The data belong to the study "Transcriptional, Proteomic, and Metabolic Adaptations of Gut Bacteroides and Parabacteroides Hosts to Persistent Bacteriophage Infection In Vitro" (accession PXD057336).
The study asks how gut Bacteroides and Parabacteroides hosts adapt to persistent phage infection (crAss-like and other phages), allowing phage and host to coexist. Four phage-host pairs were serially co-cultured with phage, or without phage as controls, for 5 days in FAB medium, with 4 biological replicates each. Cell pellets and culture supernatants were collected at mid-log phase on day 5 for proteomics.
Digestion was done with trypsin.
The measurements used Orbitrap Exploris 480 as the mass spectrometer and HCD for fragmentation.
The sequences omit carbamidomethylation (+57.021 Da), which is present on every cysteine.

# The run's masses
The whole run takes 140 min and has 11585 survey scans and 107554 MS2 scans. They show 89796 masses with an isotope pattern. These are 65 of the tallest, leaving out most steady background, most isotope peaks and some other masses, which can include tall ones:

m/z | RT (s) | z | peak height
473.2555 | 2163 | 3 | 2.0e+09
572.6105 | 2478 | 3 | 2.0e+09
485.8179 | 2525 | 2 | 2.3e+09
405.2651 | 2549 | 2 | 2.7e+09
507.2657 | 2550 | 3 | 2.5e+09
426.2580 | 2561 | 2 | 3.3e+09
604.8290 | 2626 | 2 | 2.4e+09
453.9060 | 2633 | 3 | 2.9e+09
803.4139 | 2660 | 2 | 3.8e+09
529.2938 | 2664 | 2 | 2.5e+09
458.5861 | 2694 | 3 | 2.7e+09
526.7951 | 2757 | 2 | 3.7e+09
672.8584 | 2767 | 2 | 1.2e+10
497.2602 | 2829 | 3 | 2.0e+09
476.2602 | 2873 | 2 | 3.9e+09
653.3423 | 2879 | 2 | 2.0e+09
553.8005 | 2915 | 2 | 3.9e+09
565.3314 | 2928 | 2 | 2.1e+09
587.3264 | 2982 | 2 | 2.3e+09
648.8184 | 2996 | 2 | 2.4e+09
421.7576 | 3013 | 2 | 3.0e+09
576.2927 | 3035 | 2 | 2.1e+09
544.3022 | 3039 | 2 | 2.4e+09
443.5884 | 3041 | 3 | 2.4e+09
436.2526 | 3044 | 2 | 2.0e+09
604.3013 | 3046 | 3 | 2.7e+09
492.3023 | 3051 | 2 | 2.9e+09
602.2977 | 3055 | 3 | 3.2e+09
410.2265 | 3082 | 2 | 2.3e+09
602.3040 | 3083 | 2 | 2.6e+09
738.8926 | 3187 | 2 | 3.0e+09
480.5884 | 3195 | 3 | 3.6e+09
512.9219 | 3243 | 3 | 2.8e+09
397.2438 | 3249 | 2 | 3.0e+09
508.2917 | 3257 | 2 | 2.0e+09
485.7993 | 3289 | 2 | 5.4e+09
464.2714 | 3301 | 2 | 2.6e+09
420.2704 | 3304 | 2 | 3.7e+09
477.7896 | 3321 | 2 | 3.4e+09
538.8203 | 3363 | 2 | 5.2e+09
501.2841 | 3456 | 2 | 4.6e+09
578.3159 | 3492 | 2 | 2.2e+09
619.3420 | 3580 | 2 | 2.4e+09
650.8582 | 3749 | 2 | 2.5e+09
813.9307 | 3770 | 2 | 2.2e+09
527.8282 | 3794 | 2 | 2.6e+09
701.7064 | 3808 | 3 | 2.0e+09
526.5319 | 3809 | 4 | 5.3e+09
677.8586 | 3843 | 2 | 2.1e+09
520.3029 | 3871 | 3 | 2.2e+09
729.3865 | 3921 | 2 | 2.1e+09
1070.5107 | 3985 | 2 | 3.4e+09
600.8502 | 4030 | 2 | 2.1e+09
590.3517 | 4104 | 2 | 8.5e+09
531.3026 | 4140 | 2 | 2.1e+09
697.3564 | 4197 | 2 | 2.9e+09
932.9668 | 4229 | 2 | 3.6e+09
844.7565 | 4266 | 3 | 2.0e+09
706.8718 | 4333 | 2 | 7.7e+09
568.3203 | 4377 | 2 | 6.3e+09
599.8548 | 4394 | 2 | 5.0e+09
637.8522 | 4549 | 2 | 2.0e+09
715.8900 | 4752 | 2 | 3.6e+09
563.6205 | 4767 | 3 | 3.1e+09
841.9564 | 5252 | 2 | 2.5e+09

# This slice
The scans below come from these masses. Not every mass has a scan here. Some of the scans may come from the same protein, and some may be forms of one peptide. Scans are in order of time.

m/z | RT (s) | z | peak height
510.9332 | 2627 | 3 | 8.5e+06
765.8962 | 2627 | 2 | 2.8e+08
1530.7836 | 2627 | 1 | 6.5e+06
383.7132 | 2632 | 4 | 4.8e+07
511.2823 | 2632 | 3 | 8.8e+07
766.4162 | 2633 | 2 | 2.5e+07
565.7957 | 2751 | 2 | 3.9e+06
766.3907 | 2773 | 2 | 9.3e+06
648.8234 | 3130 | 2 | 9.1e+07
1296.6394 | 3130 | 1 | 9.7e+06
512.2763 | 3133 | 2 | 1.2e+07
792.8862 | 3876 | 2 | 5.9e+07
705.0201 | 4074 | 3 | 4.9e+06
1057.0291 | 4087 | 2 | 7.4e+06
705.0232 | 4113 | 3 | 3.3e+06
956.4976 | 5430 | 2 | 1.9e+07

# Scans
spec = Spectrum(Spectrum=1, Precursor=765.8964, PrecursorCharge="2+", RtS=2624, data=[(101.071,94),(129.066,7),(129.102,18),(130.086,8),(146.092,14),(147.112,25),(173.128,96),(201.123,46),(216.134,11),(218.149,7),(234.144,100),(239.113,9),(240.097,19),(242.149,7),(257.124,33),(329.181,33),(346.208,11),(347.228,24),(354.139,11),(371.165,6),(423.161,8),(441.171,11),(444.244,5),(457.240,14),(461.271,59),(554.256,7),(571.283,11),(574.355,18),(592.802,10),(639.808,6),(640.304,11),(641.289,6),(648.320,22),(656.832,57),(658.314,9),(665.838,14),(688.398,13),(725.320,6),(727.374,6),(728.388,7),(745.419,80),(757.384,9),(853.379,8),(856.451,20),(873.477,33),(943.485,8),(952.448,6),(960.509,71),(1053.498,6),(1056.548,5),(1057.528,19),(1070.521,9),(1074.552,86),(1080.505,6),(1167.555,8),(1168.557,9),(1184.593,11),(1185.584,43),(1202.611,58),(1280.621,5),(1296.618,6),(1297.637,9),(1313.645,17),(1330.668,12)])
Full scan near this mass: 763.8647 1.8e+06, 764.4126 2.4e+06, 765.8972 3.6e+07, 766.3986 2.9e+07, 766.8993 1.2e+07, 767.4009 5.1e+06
Identified fragments: 147.112 -> y1+, 234.144 -> y2+, 347.228 -> y3+, 461.271 -> y4+, 574.355 -> y5+, 688.398 -> y6+, 745.419 -> y7+, 873.477 -> y8+, 960.509 -> y9+, 1074.552 -> y10+, 1202.611 -> y11+, 1330.668 -> y12+, 665.838 -> y12++, 201.123 -> b2+, 329.181 -> b3+, 457.240 -> b4+, 571.283 -> b5+, 658.314 -> b6+, 1070.521 -> b10+, 1297.637 -> b12+, 129.102 -> y1-H2O+, 130.086 -> y1-NH3+, 216.134 -> y2-H2O+, 444.244 -> y4-NH3+, 728.388 -> y7-NH3+, 856.451 -> y8-NH3+, 943.485 -> y9-NH3+, 1056.548 -> y10-H2O+, 1057.528 -> y10-NH3+, 1184.593 -> y11-H2O+, 1185.584 -> y11-NH3+, 592.802 -> y11-H2O++, 1313.645 -> y12-NH3+, 656.832 -> y12-H2O++, 554.256 -> b5-NH3+, 640.304 -> b6-H2O+, 641.289 -> b6-NH3+, 1053.498 -> b10-NH3+, 1280.621 -> b12-NH3+, 173.128 -> a2+, 757.384 -> precursor-NH3++, 242.149 -> LQ internal, 257.124 -> QQ internal, 371.165 -> QQN internal, 101.071 -> imm(Q)
What it could be:
1) SLQQNSQGNINISK	very strong
From: OmpA-like domain-containing protein (DWX27_17650, A0AAQ0LKJ0, Bacteroides intestinalis)

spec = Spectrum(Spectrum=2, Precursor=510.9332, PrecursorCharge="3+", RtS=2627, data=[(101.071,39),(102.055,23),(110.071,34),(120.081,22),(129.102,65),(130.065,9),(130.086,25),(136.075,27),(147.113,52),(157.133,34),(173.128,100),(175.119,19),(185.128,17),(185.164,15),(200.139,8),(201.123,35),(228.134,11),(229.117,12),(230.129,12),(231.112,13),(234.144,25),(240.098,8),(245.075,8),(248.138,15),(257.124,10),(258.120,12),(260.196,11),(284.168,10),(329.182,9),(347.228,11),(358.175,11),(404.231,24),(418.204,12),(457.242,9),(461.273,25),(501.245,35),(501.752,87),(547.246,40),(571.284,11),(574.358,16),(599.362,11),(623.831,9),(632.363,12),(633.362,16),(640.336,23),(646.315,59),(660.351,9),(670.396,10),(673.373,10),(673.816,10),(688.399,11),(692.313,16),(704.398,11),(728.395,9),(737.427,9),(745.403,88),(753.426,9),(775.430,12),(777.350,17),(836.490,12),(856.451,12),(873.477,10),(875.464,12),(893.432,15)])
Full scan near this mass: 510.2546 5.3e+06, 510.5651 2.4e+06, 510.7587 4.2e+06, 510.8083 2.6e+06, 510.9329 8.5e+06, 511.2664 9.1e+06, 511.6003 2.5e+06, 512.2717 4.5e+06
Same neutral mass as scan 1, at another charge and at about the same time. Shared peaks include scan 1's b5+, y1+, y2+, y3+, y4+, y5+, y6+ and y8+.
Identified fragments: 147.113 -> y1+, 234.144 -> y2+, 347.228 -> y3+, 461.273 -> y4+, 574.358 -> y5+, 688.399 -> y6+, 873.477 -> y8+, 201.123 -> b2+, 329.182 -> b3+, 457.242 -> b4+, 571.284 -> b5+, 129.102 -> y1-H2O+, 130.086 -> y1-NH3+, 670.396 -> y6-H2O+, 728.395 -> y7-NH3+, 856.451 -> y8-NH3+, 173.128 -> a2+, 101.071 -> imm(Q)
What it could be:
1) SLQQNSQGNINISK	very strong
From: OmpA-like domain-containing protein (DWX27_17650, A0AAQ0LKJ0, Bacteroides intestinalis)

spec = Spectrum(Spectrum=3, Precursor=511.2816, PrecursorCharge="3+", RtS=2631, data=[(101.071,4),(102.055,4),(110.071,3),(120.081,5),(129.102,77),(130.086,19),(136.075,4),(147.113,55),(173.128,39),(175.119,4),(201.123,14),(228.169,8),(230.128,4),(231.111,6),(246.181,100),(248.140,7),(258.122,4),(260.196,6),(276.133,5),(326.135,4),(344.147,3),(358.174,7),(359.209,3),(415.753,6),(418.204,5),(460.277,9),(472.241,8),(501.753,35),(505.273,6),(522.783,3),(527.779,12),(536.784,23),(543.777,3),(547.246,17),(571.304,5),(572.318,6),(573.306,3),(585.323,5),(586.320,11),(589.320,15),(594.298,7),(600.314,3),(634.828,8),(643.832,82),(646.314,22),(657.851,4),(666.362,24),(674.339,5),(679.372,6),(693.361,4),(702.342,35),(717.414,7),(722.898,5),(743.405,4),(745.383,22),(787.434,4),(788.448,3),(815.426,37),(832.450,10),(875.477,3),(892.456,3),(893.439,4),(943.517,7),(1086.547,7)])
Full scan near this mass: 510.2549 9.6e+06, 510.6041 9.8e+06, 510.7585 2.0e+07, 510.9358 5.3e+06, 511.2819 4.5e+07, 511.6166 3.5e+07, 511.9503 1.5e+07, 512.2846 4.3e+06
Identified fragments: 147.113 -> y1+, 246.181 -> y2+, 460.277 -> y4+, 589.320 -> y5+, 717.414 -> y6+, 359.209 -> y6++, 415.753 -> y7++, 666.362 -> y11++, 722.898 -> y12++, 201.123 -> b2+, 702.342 -> b6+, 815.426 -> b7+, 943.517 -> b8+, 536.784 -> b9++, 586.320 -> b10++, 643.832 -> b11++, 693.361 -> b12++, 129.102 -> y1-H2O+, 130.086 -> y1-NH3+, 228.169 -> y2-H2O+, 571.304 -> y5-H2O+, 657.851 -> y11-NH3++, 527.779 -> b9-H2O++, 634.828 -> b11-H2O++, 173.128 -> a2+, 787.434 -> a7+, 326.135 -> EVD-H2O internal, 344.147 -> EVD internal, 472.241 -> KEVD internal, 102.055 -> imm(E)
What it could be:
1) SLSREELKEVDVK	very strong
From: OmpA-like domain-containing protein (DWX27_17650, A0AAQ0LKJ0, Bacteroides intestinalis)

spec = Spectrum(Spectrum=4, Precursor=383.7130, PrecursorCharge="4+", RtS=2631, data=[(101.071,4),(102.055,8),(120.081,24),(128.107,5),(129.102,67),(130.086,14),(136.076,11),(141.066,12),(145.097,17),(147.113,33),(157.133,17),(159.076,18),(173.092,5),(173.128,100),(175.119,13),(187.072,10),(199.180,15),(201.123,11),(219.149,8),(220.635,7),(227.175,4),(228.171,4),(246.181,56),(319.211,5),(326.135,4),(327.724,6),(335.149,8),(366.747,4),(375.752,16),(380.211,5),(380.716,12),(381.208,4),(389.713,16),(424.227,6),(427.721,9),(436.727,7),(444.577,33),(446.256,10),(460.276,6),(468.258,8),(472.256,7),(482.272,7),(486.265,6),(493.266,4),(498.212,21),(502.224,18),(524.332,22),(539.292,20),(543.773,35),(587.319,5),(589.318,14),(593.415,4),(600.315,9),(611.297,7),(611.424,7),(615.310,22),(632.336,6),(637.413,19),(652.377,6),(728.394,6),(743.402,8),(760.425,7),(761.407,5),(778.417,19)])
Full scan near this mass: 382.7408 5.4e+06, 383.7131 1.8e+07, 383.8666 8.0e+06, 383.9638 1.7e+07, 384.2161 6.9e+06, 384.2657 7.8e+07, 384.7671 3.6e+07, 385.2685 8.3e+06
Same neutral mass as scan 3, in a different charge state and at about the same time. The peaks in common include scan 3's b2+, y1+, y2+, y4+ and y5+.
Identified fragments: 147.113 -> y1+, 246.181 -> y2+, 460.276 -> y4+, 589.318 -> y5+, 444.577 -> y11+++, 482.272 -> y12+++, 201.123 -> b2+, 129.102 -> y1-H2O+, 130.086 -> y1-NH3+, 228.171 -> y2-H2O+, 173.128 -> a2+, 486.265 -> LSRE internal, 502.224 -> SREE internal, 102.055 -> imm(E)
What it could be:
1) SLSREELKEVDVK	very strong
From: OmpA-like domain-containing protein (DWX27_17650, A0AAQ0LKJ0, Bacteroides intestinalis)

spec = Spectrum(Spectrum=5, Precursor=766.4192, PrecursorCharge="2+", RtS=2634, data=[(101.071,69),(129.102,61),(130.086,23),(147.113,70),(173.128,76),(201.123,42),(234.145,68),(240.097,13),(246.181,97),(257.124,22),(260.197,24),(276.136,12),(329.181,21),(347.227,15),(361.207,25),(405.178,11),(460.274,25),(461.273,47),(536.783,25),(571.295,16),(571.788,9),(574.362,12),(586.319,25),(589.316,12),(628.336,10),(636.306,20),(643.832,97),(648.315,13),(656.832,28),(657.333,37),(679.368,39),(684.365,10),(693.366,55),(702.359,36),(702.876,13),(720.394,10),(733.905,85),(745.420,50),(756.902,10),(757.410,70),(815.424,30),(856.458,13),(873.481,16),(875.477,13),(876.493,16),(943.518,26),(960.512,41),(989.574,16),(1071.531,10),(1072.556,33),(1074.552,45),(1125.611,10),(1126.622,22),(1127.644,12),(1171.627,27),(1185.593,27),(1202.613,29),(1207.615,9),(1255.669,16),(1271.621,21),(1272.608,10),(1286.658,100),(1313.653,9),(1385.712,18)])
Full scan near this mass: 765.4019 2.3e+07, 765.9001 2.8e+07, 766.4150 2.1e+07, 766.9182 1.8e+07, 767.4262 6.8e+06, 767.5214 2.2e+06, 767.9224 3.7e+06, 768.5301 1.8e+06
The same neutral mass as scan 3, at another charge and at about the same time. The peaks in common include that scan's b9++, b10++, b11++, b12++, y1+, y2+, y4+ and y5+.
Identified fragments: 147.113 -> y1+, 246.181 -> y2+, 361.207 -> y3+, 460.274 -> y4+, 589.316 -> y5+, 201.123 -> b2+, 815.424 -> b7+, 943.518 -> b8+, 1072.556 -> b9+, 536.783 -> b9++, 1171.627 -> b10+, 586.319 -> b10++, 1286.658 -> b11+, 643.832 -> b11++, 1385.712 -> b12+, 693.366 -> b12++, 129.102 -> y1-H2O+, 130.086 -> y1-NH3+, 684.365 -> b12-H2O++, 173.128 -> a2+, 757.410 -> precursor-H2O++
What it could be:
1) SLSREELKEVDVK	very strong
From: OmpA-like domain-containing protein (DWX27_17650, A0AAQ0LKJ0, Bacteroides intestinalis)
Likely also present: SLQQNSQGNINISK [z=2] - 234.145 -> y2+, 329.181 -> b3+, 347.227 -> y3+, 461.273 -> y4+, 745.420 -> y7+, 873.481 -> y8+, 960.512 -> y9+, 1074.552 -> y10+, 1202.613 -> y11+

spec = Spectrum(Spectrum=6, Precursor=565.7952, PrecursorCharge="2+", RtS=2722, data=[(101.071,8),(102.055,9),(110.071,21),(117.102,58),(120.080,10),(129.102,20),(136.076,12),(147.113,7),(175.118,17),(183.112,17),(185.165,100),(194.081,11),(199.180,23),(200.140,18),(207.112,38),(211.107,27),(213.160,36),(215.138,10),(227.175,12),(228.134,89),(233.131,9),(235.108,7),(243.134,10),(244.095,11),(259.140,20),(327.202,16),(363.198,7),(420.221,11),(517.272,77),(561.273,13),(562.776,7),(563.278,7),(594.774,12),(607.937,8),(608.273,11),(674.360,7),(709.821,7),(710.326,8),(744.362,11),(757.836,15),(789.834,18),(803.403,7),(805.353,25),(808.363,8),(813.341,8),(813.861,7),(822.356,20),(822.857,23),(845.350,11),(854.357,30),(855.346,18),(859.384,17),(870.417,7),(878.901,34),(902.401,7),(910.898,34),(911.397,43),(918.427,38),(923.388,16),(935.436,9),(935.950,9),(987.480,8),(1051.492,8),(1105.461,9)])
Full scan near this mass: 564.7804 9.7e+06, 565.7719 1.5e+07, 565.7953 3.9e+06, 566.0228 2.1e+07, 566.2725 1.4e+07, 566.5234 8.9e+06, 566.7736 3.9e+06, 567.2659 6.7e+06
Identified fragments: 175.118 -> y1+, 561.273 -> y5+, 674.360 -> y6+, 803.403 -> y7+, 918.427 -> y8+, 213.160 -> b2+, 185.165 -> a2+, 102.055 -> imm(E)
What it could be:
1) LVDEINASNR	very strong
From: OmpA-like domain-containing protein (DWX27_17650, A0AAQ0LKJ0, Bacteroides intestinalis)
Likely also present: VQVILECTEHKDSGM(ox)PGTSR [z=4] - 228.134 -> b2+, 327.202 -> b3+, 363.198 -> y3+, 420.221 -> y4+, 517.272 -> y5+, 808.363 -> y8+, 923.388 -> y9+

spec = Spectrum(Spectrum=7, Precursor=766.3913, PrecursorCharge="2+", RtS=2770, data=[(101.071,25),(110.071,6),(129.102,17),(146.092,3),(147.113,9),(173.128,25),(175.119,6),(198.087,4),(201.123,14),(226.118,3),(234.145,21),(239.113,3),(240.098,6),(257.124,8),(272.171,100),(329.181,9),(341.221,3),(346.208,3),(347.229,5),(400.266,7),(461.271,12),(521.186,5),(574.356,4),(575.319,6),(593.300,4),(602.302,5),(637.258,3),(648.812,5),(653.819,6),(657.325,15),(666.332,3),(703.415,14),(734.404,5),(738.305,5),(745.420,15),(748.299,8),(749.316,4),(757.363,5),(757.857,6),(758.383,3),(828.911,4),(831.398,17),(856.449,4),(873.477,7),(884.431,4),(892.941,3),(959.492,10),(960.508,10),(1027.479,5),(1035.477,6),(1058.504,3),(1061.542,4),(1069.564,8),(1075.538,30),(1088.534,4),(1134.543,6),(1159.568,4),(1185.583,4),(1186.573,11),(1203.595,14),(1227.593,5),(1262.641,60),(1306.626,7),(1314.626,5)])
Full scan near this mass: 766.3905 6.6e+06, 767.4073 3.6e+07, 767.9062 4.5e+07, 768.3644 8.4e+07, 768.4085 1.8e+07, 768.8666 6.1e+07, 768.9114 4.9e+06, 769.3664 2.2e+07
Against scan 1, the neutral mass is about 0.99 Da heavier. The peaks in common include scan 1's y1+, y2+, y3+, y4+, y5+, y7+, y8+ and y9+. Shifted by that mass, divided by the ion's charge: scan 1's y10+ to 1075.538, y11+ to 1203.595, y12++ to 666.332.
Identified fragments: 147.113 -> y1+, 234.145 -> y2+, 347.229 -> y3+, 461.271 -> y4+, 574.356 -> y5+, 745.420 -> y7+, 873.477 -> y8+, 960.508 -> y9+, 1075.538 -> y10+, 1203.595 -> y11+, 602.302 -> y11++, 666.332 -> y12++, 201.123 -> b2+, 329.181 -> b3+, 129.102 -> y1-H2O+, 856.449 -> y8-NH3+, 1058.504 -> y10-NH3+, 1185.583 -> y11-H2O+, 1186.573 -> y11-NH3+, 593.300 -> y11-H2O++, 1314.626 -> y12-NH3+, 657.325 -> y12-H2O++, 173.128 -> a2+, 341.221 -> INI internal, 101.071 -> imm(Q)
What it could be:
1) SLQQN(deam)SQGNINISK	very strong
From: OmpA-like domain-containing protein (DWX27_17650, A0AAQ0LKJ0, Bacteroides intestinalis)

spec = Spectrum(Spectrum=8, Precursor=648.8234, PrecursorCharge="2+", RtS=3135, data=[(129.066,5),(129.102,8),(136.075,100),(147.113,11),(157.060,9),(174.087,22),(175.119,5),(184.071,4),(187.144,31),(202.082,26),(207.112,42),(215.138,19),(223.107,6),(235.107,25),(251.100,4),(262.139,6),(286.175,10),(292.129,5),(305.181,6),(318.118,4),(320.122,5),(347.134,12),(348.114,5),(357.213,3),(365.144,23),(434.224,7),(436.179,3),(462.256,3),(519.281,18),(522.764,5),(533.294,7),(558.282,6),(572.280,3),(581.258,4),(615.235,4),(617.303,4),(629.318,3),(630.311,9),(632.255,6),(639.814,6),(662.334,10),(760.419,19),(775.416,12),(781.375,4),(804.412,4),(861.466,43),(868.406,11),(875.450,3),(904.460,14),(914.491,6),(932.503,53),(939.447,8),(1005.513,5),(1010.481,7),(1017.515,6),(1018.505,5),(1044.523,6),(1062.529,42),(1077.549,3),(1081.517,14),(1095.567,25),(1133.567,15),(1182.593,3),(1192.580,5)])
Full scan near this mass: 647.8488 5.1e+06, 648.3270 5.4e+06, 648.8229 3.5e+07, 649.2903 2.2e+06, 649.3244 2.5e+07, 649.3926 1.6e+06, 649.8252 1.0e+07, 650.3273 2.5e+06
Identified fragments: 147.113 -> y1+, 262.139 -> y2+, 462.256 -> y4+, 519.281 -> y5+, 760.419 -> y7+, 861.466 -> y8+, 932.503 -> y9+, 1095.567 -> y10+, 1182.593 -> y11+, 202.082 -> b2+, 365.144 -> b3+, 436.179 -> b4+, 129.102 -> y1-H2O+, 357.213 -> y3-H2O+, 629.318 -> y6-H2O+, 630.311 -> y6-NH3+, 914.491 -> y9-H2O+, 1077.549 -> y10-H2O+, 184.071 -> b2-H2O+, 347.134 -> b3-H2O+, 348.114 -> b3-NH3+, 174.087 -> a2+, 639.814 -> precursor-H2O++, 187.144 -> TL-CO internal, 215.138 -> TL internal, 286.175 -> ATL internal, 136.075 -> imm(Y)
What it could be:
1) NSYATLQGSLDK	very strong
From: OmpA-like domain-containing protein (DWX27_17650, A0AAQ0LKJ0, Bacteroides intestinalis)
Likely also present: YAGTELEVEGTK [z=2] - 235.107 -> b2+, 292.129 -> b3+, 305.181 -> y3+, 434.224 -> y4+, 533.294 -> y5+, 662.334 -> y6+, 775.416 -> y7+, 904.460 -> y8+, 1005.513 -> y9+, 1062.529 -> y10+, 1133.567 -> y11+

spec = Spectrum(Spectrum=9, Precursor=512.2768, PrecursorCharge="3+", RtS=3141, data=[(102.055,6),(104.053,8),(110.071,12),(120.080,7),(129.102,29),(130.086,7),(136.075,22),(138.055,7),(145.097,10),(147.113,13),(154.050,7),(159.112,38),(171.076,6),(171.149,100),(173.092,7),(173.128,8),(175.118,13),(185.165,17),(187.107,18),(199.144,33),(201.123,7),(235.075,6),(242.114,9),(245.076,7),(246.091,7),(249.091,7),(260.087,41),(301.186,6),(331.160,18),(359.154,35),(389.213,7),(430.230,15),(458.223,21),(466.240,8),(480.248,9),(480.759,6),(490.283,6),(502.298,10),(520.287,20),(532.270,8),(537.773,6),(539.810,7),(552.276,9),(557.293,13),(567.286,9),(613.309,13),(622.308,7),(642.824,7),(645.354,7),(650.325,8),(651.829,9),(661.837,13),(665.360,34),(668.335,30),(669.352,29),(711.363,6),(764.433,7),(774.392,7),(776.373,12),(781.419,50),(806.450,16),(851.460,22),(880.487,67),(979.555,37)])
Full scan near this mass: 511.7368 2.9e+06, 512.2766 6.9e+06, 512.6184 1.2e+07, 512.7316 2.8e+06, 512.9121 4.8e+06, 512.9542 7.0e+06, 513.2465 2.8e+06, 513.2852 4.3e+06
Identified fragments: 147.113 -> y1+, 851.460 -> y7+, 539.810 -> y9++, 661.837 -> y11++, 711.363 -> y12++, 129.102 -> y1-H2O+, 130.086 -> y1-NH3+, 185.165 -> a2+, 102.055 -> imm(E), 136.075 -> imm(Y)
What it could be:
1) LVDEINASNRYIK	strong
From: OmpA-like domain-containing protein (DWX27_17650, A0AAQ0LKJ0, Bacteroides intestinalis)
Likely also present: ATSVYLVDR [z=2] - 173.092 -> b2+, 175.118 -> y1+, 389.213 -> y3+, 502.298 -> y4+, 665.360 -> y5+, 764.433 -> y6+

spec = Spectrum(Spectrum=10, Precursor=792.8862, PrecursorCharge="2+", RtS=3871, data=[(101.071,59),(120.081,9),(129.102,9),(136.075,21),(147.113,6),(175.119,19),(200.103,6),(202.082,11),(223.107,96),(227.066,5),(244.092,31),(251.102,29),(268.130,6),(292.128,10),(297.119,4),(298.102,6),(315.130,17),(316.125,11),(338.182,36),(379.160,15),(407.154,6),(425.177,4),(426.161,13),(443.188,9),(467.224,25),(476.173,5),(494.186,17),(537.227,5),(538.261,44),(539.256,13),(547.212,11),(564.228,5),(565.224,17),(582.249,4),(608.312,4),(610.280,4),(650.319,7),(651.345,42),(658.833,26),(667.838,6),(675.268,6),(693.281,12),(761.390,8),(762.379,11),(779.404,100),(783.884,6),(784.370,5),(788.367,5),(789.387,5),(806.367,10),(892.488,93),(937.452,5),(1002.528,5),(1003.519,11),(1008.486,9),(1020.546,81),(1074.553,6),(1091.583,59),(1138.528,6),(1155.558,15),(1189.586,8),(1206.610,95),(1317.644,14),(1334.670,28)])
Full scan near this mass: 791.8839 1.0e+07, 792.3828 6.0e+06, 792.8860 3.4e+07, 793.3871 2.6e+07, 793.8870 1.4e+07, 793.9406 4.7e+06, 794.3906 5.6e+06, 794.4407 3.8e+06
Identified fragments: 175.119 -> y1+, 338.182 -> y2+, 467.224 -> y3+, 538.261 -> y4+, 651.345 -> y5+, 779.404 -> y6+, 892.488 -> y7+, 1020.546 -> y8+, 1091.583 -> y9+, 1206.610 -> y10+, 1334.670 -> y11+, 667.838 -> y11++, 251.102 -> b2+, 379.160 -> b3+, 494.186 -> b4+, 565.224 -> b5+, 693.281 -> b6+, 806.367 -> b7+, 761.390 -> y6-H2O+, 762.379 -> y6-NH3+, 1002.528 -> y8-H2O+, 1003.519 -> y8-NH3+, 1074.553 -> y9-NH3+, 1189.586 -> y10-NH3+, 1317.644 -> y11-NH3+, 658.833 -> y11-H2O++, 476.173 -> b4-H2O+, 547.212 -> b5-H2O+, 675.268 -> b6-H2O+, 223.107 -> a2+, 537.227 -> a5+, 783.884 -> precursor-H2O++, 784.370 -> precursor-NH3++, 200.103 -> AQ internal, 244.092 -> QD internal, 292.128 -> YQ internal, 315.130 -> QDA internal, 407.154 -> YQD internal, 443.188 -> QDAQ internal, 101.071 -> imm(Q), 136.075 -> imm(Y)
What it could be:
1) SYQDAQIQLAEYR	very strong
From: OmpA-like domain-containing protein (DWX27_17650, A0AAQ0LKJ0, Bacteroides intestinalis)

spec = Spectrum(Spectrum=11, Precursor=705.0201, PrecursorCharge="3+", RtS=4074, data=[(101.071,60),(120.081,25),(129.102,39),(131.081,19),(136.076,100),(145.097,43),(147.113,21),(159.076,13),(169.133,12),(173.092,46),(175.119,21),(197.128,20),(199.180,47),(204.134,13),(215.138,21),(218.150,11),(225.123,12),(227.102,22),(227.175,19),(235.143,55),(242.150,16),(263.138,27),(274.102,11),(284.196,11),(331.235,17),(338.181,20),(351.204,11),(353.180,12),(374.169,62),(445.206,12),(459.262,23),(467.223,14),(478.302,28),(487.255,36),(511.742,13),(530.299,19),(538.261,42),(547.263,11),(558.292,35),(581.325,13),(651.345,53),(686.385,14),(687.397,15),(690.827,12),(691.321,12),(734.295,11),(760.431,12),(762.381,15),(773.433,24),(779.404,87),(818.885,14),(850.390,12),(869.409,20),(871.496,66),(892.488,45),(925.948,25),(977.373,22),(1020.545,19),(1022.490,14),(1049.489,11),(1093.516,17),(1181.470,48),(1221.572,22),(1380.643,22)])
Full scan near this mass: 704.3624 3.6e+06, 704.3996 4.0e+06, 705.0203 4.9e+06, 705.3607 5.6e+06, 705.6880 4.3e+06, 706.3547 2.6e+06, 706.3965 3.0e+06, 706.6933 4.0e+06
Compared with scan 10, this peptide measures about 528.28 Da heavier. Recurring here: scan 10's y1+, y2+, y3+, y4+, y5+, y7+ and y8+. Shifted by that mass: scan 10's b5+ to 1093.516 (b10+ here), b6+ to 1221.572 (b11+ here).
Identified fragments: 175.119 -> y1+, 338.181 -> y2+, 467.223 -> y3+, 538.261 -> y4+, 651.345 -> y5+, 892.488 -> y7+, 1020.545 -> y8+, 173.092 -> b2+, 511.742 -> b9++, 1093.516 -> b10+, 547.263 -> b10++, 1221.572 -> b11+, 145.097 -> a2+, 101.071 -> imm(Q), 136.076 -> imm(Y)
What it could be:
1) TALDKSYQDAQIQLAEYR	very strong
From: OmpA-like domain-containing protein (DWX27_17650, A0AAQ0LKJ0, Bacteroides intestinalis)
Likely also present: LLGFDQDEDAER [z=2] - 227.175 -> b2+, 284.196 -> b3+, 734.295 -> y6+, 977.373 -> y8+, 1181.470 -> y10+

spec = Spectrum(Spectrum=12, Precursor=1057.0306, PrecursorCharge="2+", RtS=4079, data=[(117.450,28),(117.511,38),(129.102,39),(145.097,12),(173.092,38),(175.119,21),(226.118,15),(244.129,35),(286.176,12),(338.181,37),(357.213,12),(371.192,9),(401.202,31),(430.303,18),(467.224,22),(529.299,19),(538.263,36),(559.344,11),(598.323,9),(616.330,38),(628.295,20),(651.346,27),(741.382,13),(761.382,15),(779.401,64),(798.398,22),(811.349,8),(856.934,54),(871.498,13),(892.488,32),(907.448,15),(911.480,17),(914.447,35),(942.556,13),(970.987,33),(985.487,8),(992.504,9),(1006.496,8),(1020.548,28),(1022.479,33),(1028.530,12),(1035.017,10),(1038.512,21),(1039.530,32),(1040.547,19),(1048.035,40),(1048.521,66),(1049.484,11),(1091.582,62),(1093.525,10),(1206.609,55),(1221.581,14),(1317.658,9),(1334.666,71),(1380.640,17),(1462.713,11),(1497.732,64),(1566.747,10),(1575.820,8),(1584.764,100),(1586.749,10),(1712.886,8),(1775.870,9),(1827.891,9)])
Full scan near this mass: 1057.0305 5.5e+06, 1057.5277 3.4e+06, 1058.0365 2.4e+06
Same neutral mass as scan 11, at another charge and at about the same time. The peaks in common include scan 11's b11+, y1+, y2+, y3+, y4+, y5+, y7+ and y8+.
Identified fragments: 175.119 -> y1+, 338.181 -> y2+, 467.224 -> y3+, 538.263 -> y4+, 651.346 -> y5+, 892.488 -> y7+, 1020.548 -> y8+, 1091.582 -> y9+, 1206.609 -> y10+, 1497.732 -> y12+, 1584.764 -> y13+, 856.934 -> y14++, 1827.891 -> y15+, 914.447 -> y15++, 970.987 -> y16++, 173.092 -> b2+, 286.176 -> b3+, 401.202 -> b4+, 529.299 -> b5+, 616.330 -> b6+, 907.448 -> b8+, 1022.479 -> b9+, 1093.525 -> b10+, 1221.581 -> b11+, 1334.666 -> b12+, 1462.713 -> b13+, 1775.870 -> b16+, 1566.747 -> y13-H2O+, 598.323 -> b6-H2O+, 761.382 -> b7-H2O+, 145.097 -> a2+, 1048.035 -> precursor-H2O++, 1048.521 -> precursor-NH3++, 244.129 -> DK internal, 357.213 -> LDK internal
What it could be:
1) TALDKSYQDAQIQLAEYR	very strong
From: OmpA-like domain-containing protein (DWX27_17650, A0AAQ0LKJ0, Bacteroides intestinalis)

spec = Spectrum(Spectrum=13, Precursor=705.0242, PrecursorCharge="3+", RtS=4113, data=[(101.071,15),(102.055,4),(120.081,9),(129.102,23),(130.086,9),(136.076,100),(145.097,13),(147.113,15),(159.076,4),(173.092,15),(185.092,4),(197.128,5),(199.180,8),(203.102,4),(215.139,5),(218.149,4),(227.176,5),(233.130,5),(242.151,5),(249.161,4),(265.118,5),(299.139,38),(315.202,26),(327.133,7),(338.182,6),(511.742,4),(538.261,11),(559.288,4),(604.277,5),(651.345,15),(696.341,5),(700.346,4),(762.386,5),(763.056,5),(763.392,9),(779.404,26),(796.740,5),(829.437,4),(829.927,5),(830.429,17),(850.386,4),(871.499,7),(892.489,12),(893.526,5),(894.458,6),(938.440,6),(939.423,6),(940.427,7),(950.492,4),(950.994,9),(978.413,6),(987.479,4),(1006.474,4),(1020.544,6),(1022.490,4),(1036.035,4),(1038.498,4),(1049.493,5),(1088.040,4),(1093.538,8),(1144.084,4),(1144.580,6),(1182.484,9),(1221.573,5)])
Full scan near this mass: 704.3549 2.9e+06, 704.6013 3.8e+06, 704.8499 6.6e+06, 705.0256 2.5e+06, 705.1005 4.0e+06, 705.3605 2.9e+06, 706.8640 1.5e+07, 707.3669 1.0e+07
The same neutral mass as scan 12, at another charge. The peaks in common include that scan's b2+, b11+, y2+, y4+, y5+, y7+ and y8+.
Identified fragments: 338.182 -> y2+, 538.261 -> y4+, 651.345 -> y5+, 892.489 -> y7+, 1020.544 -> y8+, 173.092 -> b2+, 511.742 -> b9++, 1221.573 -> b11+, 145.097 -> a2+, 101.071 -> imm(Q), 102.055 -> imm(E), 136.076 -> imm(Y)
What it could be:
1) TALDKSYQDAQIQLAEYR	strong
From: OmpA-like domain-containing protein (DWX27_17650, A0AAQ0LKJ0, Bacteroides intestinalis)

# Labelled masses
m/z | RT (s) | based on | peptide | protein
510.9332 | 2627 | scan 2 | SLQQNSQGNINISK | OmpA-like domain-containing protein (A0AAQ0LKJ0)
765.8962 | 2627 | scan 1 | SLQQNSQGNINISK | OmpA-like domain-containing protein (A0AAQ0LKJ0)
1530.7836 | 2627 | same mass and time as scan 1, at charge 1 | SLQQNSQGNINISK | OmpA-like domain-containing protein (A0AAQ0LKJ0)
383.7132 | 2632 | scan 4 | SLSREELKEVDVK | OmpA-like domain-containing protein (A0AAQ0LKJ0)
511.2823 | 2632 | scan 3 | SLSREELKEVDVK | OmpA-like domain-containing protein (A0AAQ0LKJ0)
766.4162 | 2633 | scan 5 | SLSREELKEVDVK | OmpA-like domain-containing protein (A0AAQ0LKJ0)
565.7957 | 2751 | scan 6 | LVDEINASNR | OmpA-like domain-containing protein (A0AAQ0LKJ0)
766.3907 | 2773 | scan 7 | SLQQN(deam)SQGNINISK | OmpA-like domain-containing protein (A0AAQ0LKJ0)
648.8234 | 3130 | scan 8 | NSYATLQGSLDK | OmpA-like domain-containing protein (A0AAQ0LKJ0)
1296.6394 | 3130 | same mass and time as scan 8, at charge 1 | NSYATLQGSLDK | OmpA-like domain-containing protein (A0AAQ0LKJ0)
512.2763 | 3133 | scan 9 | LVDEINASNRYIK | OmpA-like domain-containing protein (A0AAQ0LKJ0)
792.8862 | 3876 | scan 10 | SYQDAQIQLAEYR | OmpA-like domain-containing protein (A0AAQ0LKJ0)
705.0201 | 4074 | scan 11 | TALDKSYQDAQIQLAEYR | OmpA-like domain-containing protein (A0AAQ0LKJ0)
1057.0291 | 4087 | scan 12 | TALDKSYQDAQIQLAEYR | OmpA-like domain-containing protein (A0AAQ0LKJ0)
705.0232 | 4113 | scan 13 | TALDKSYQDAQIQLAEYR | OmpA-like domain-containing protein (A0AAQ0LKJ0)
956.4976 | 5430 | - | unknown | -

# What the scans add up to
- Scans 1, 2, 3, 4, 5, 6, 7, 8, 9, 10, 11, 12 and 13: 7 peptides of OmpA-like domain-containing protein (DWX27_17650, A0AAQ0LKJ0, Bacteroides intestinalis). These scans cover residues 42-59, 81-119 and 142-154 of its 299 residues.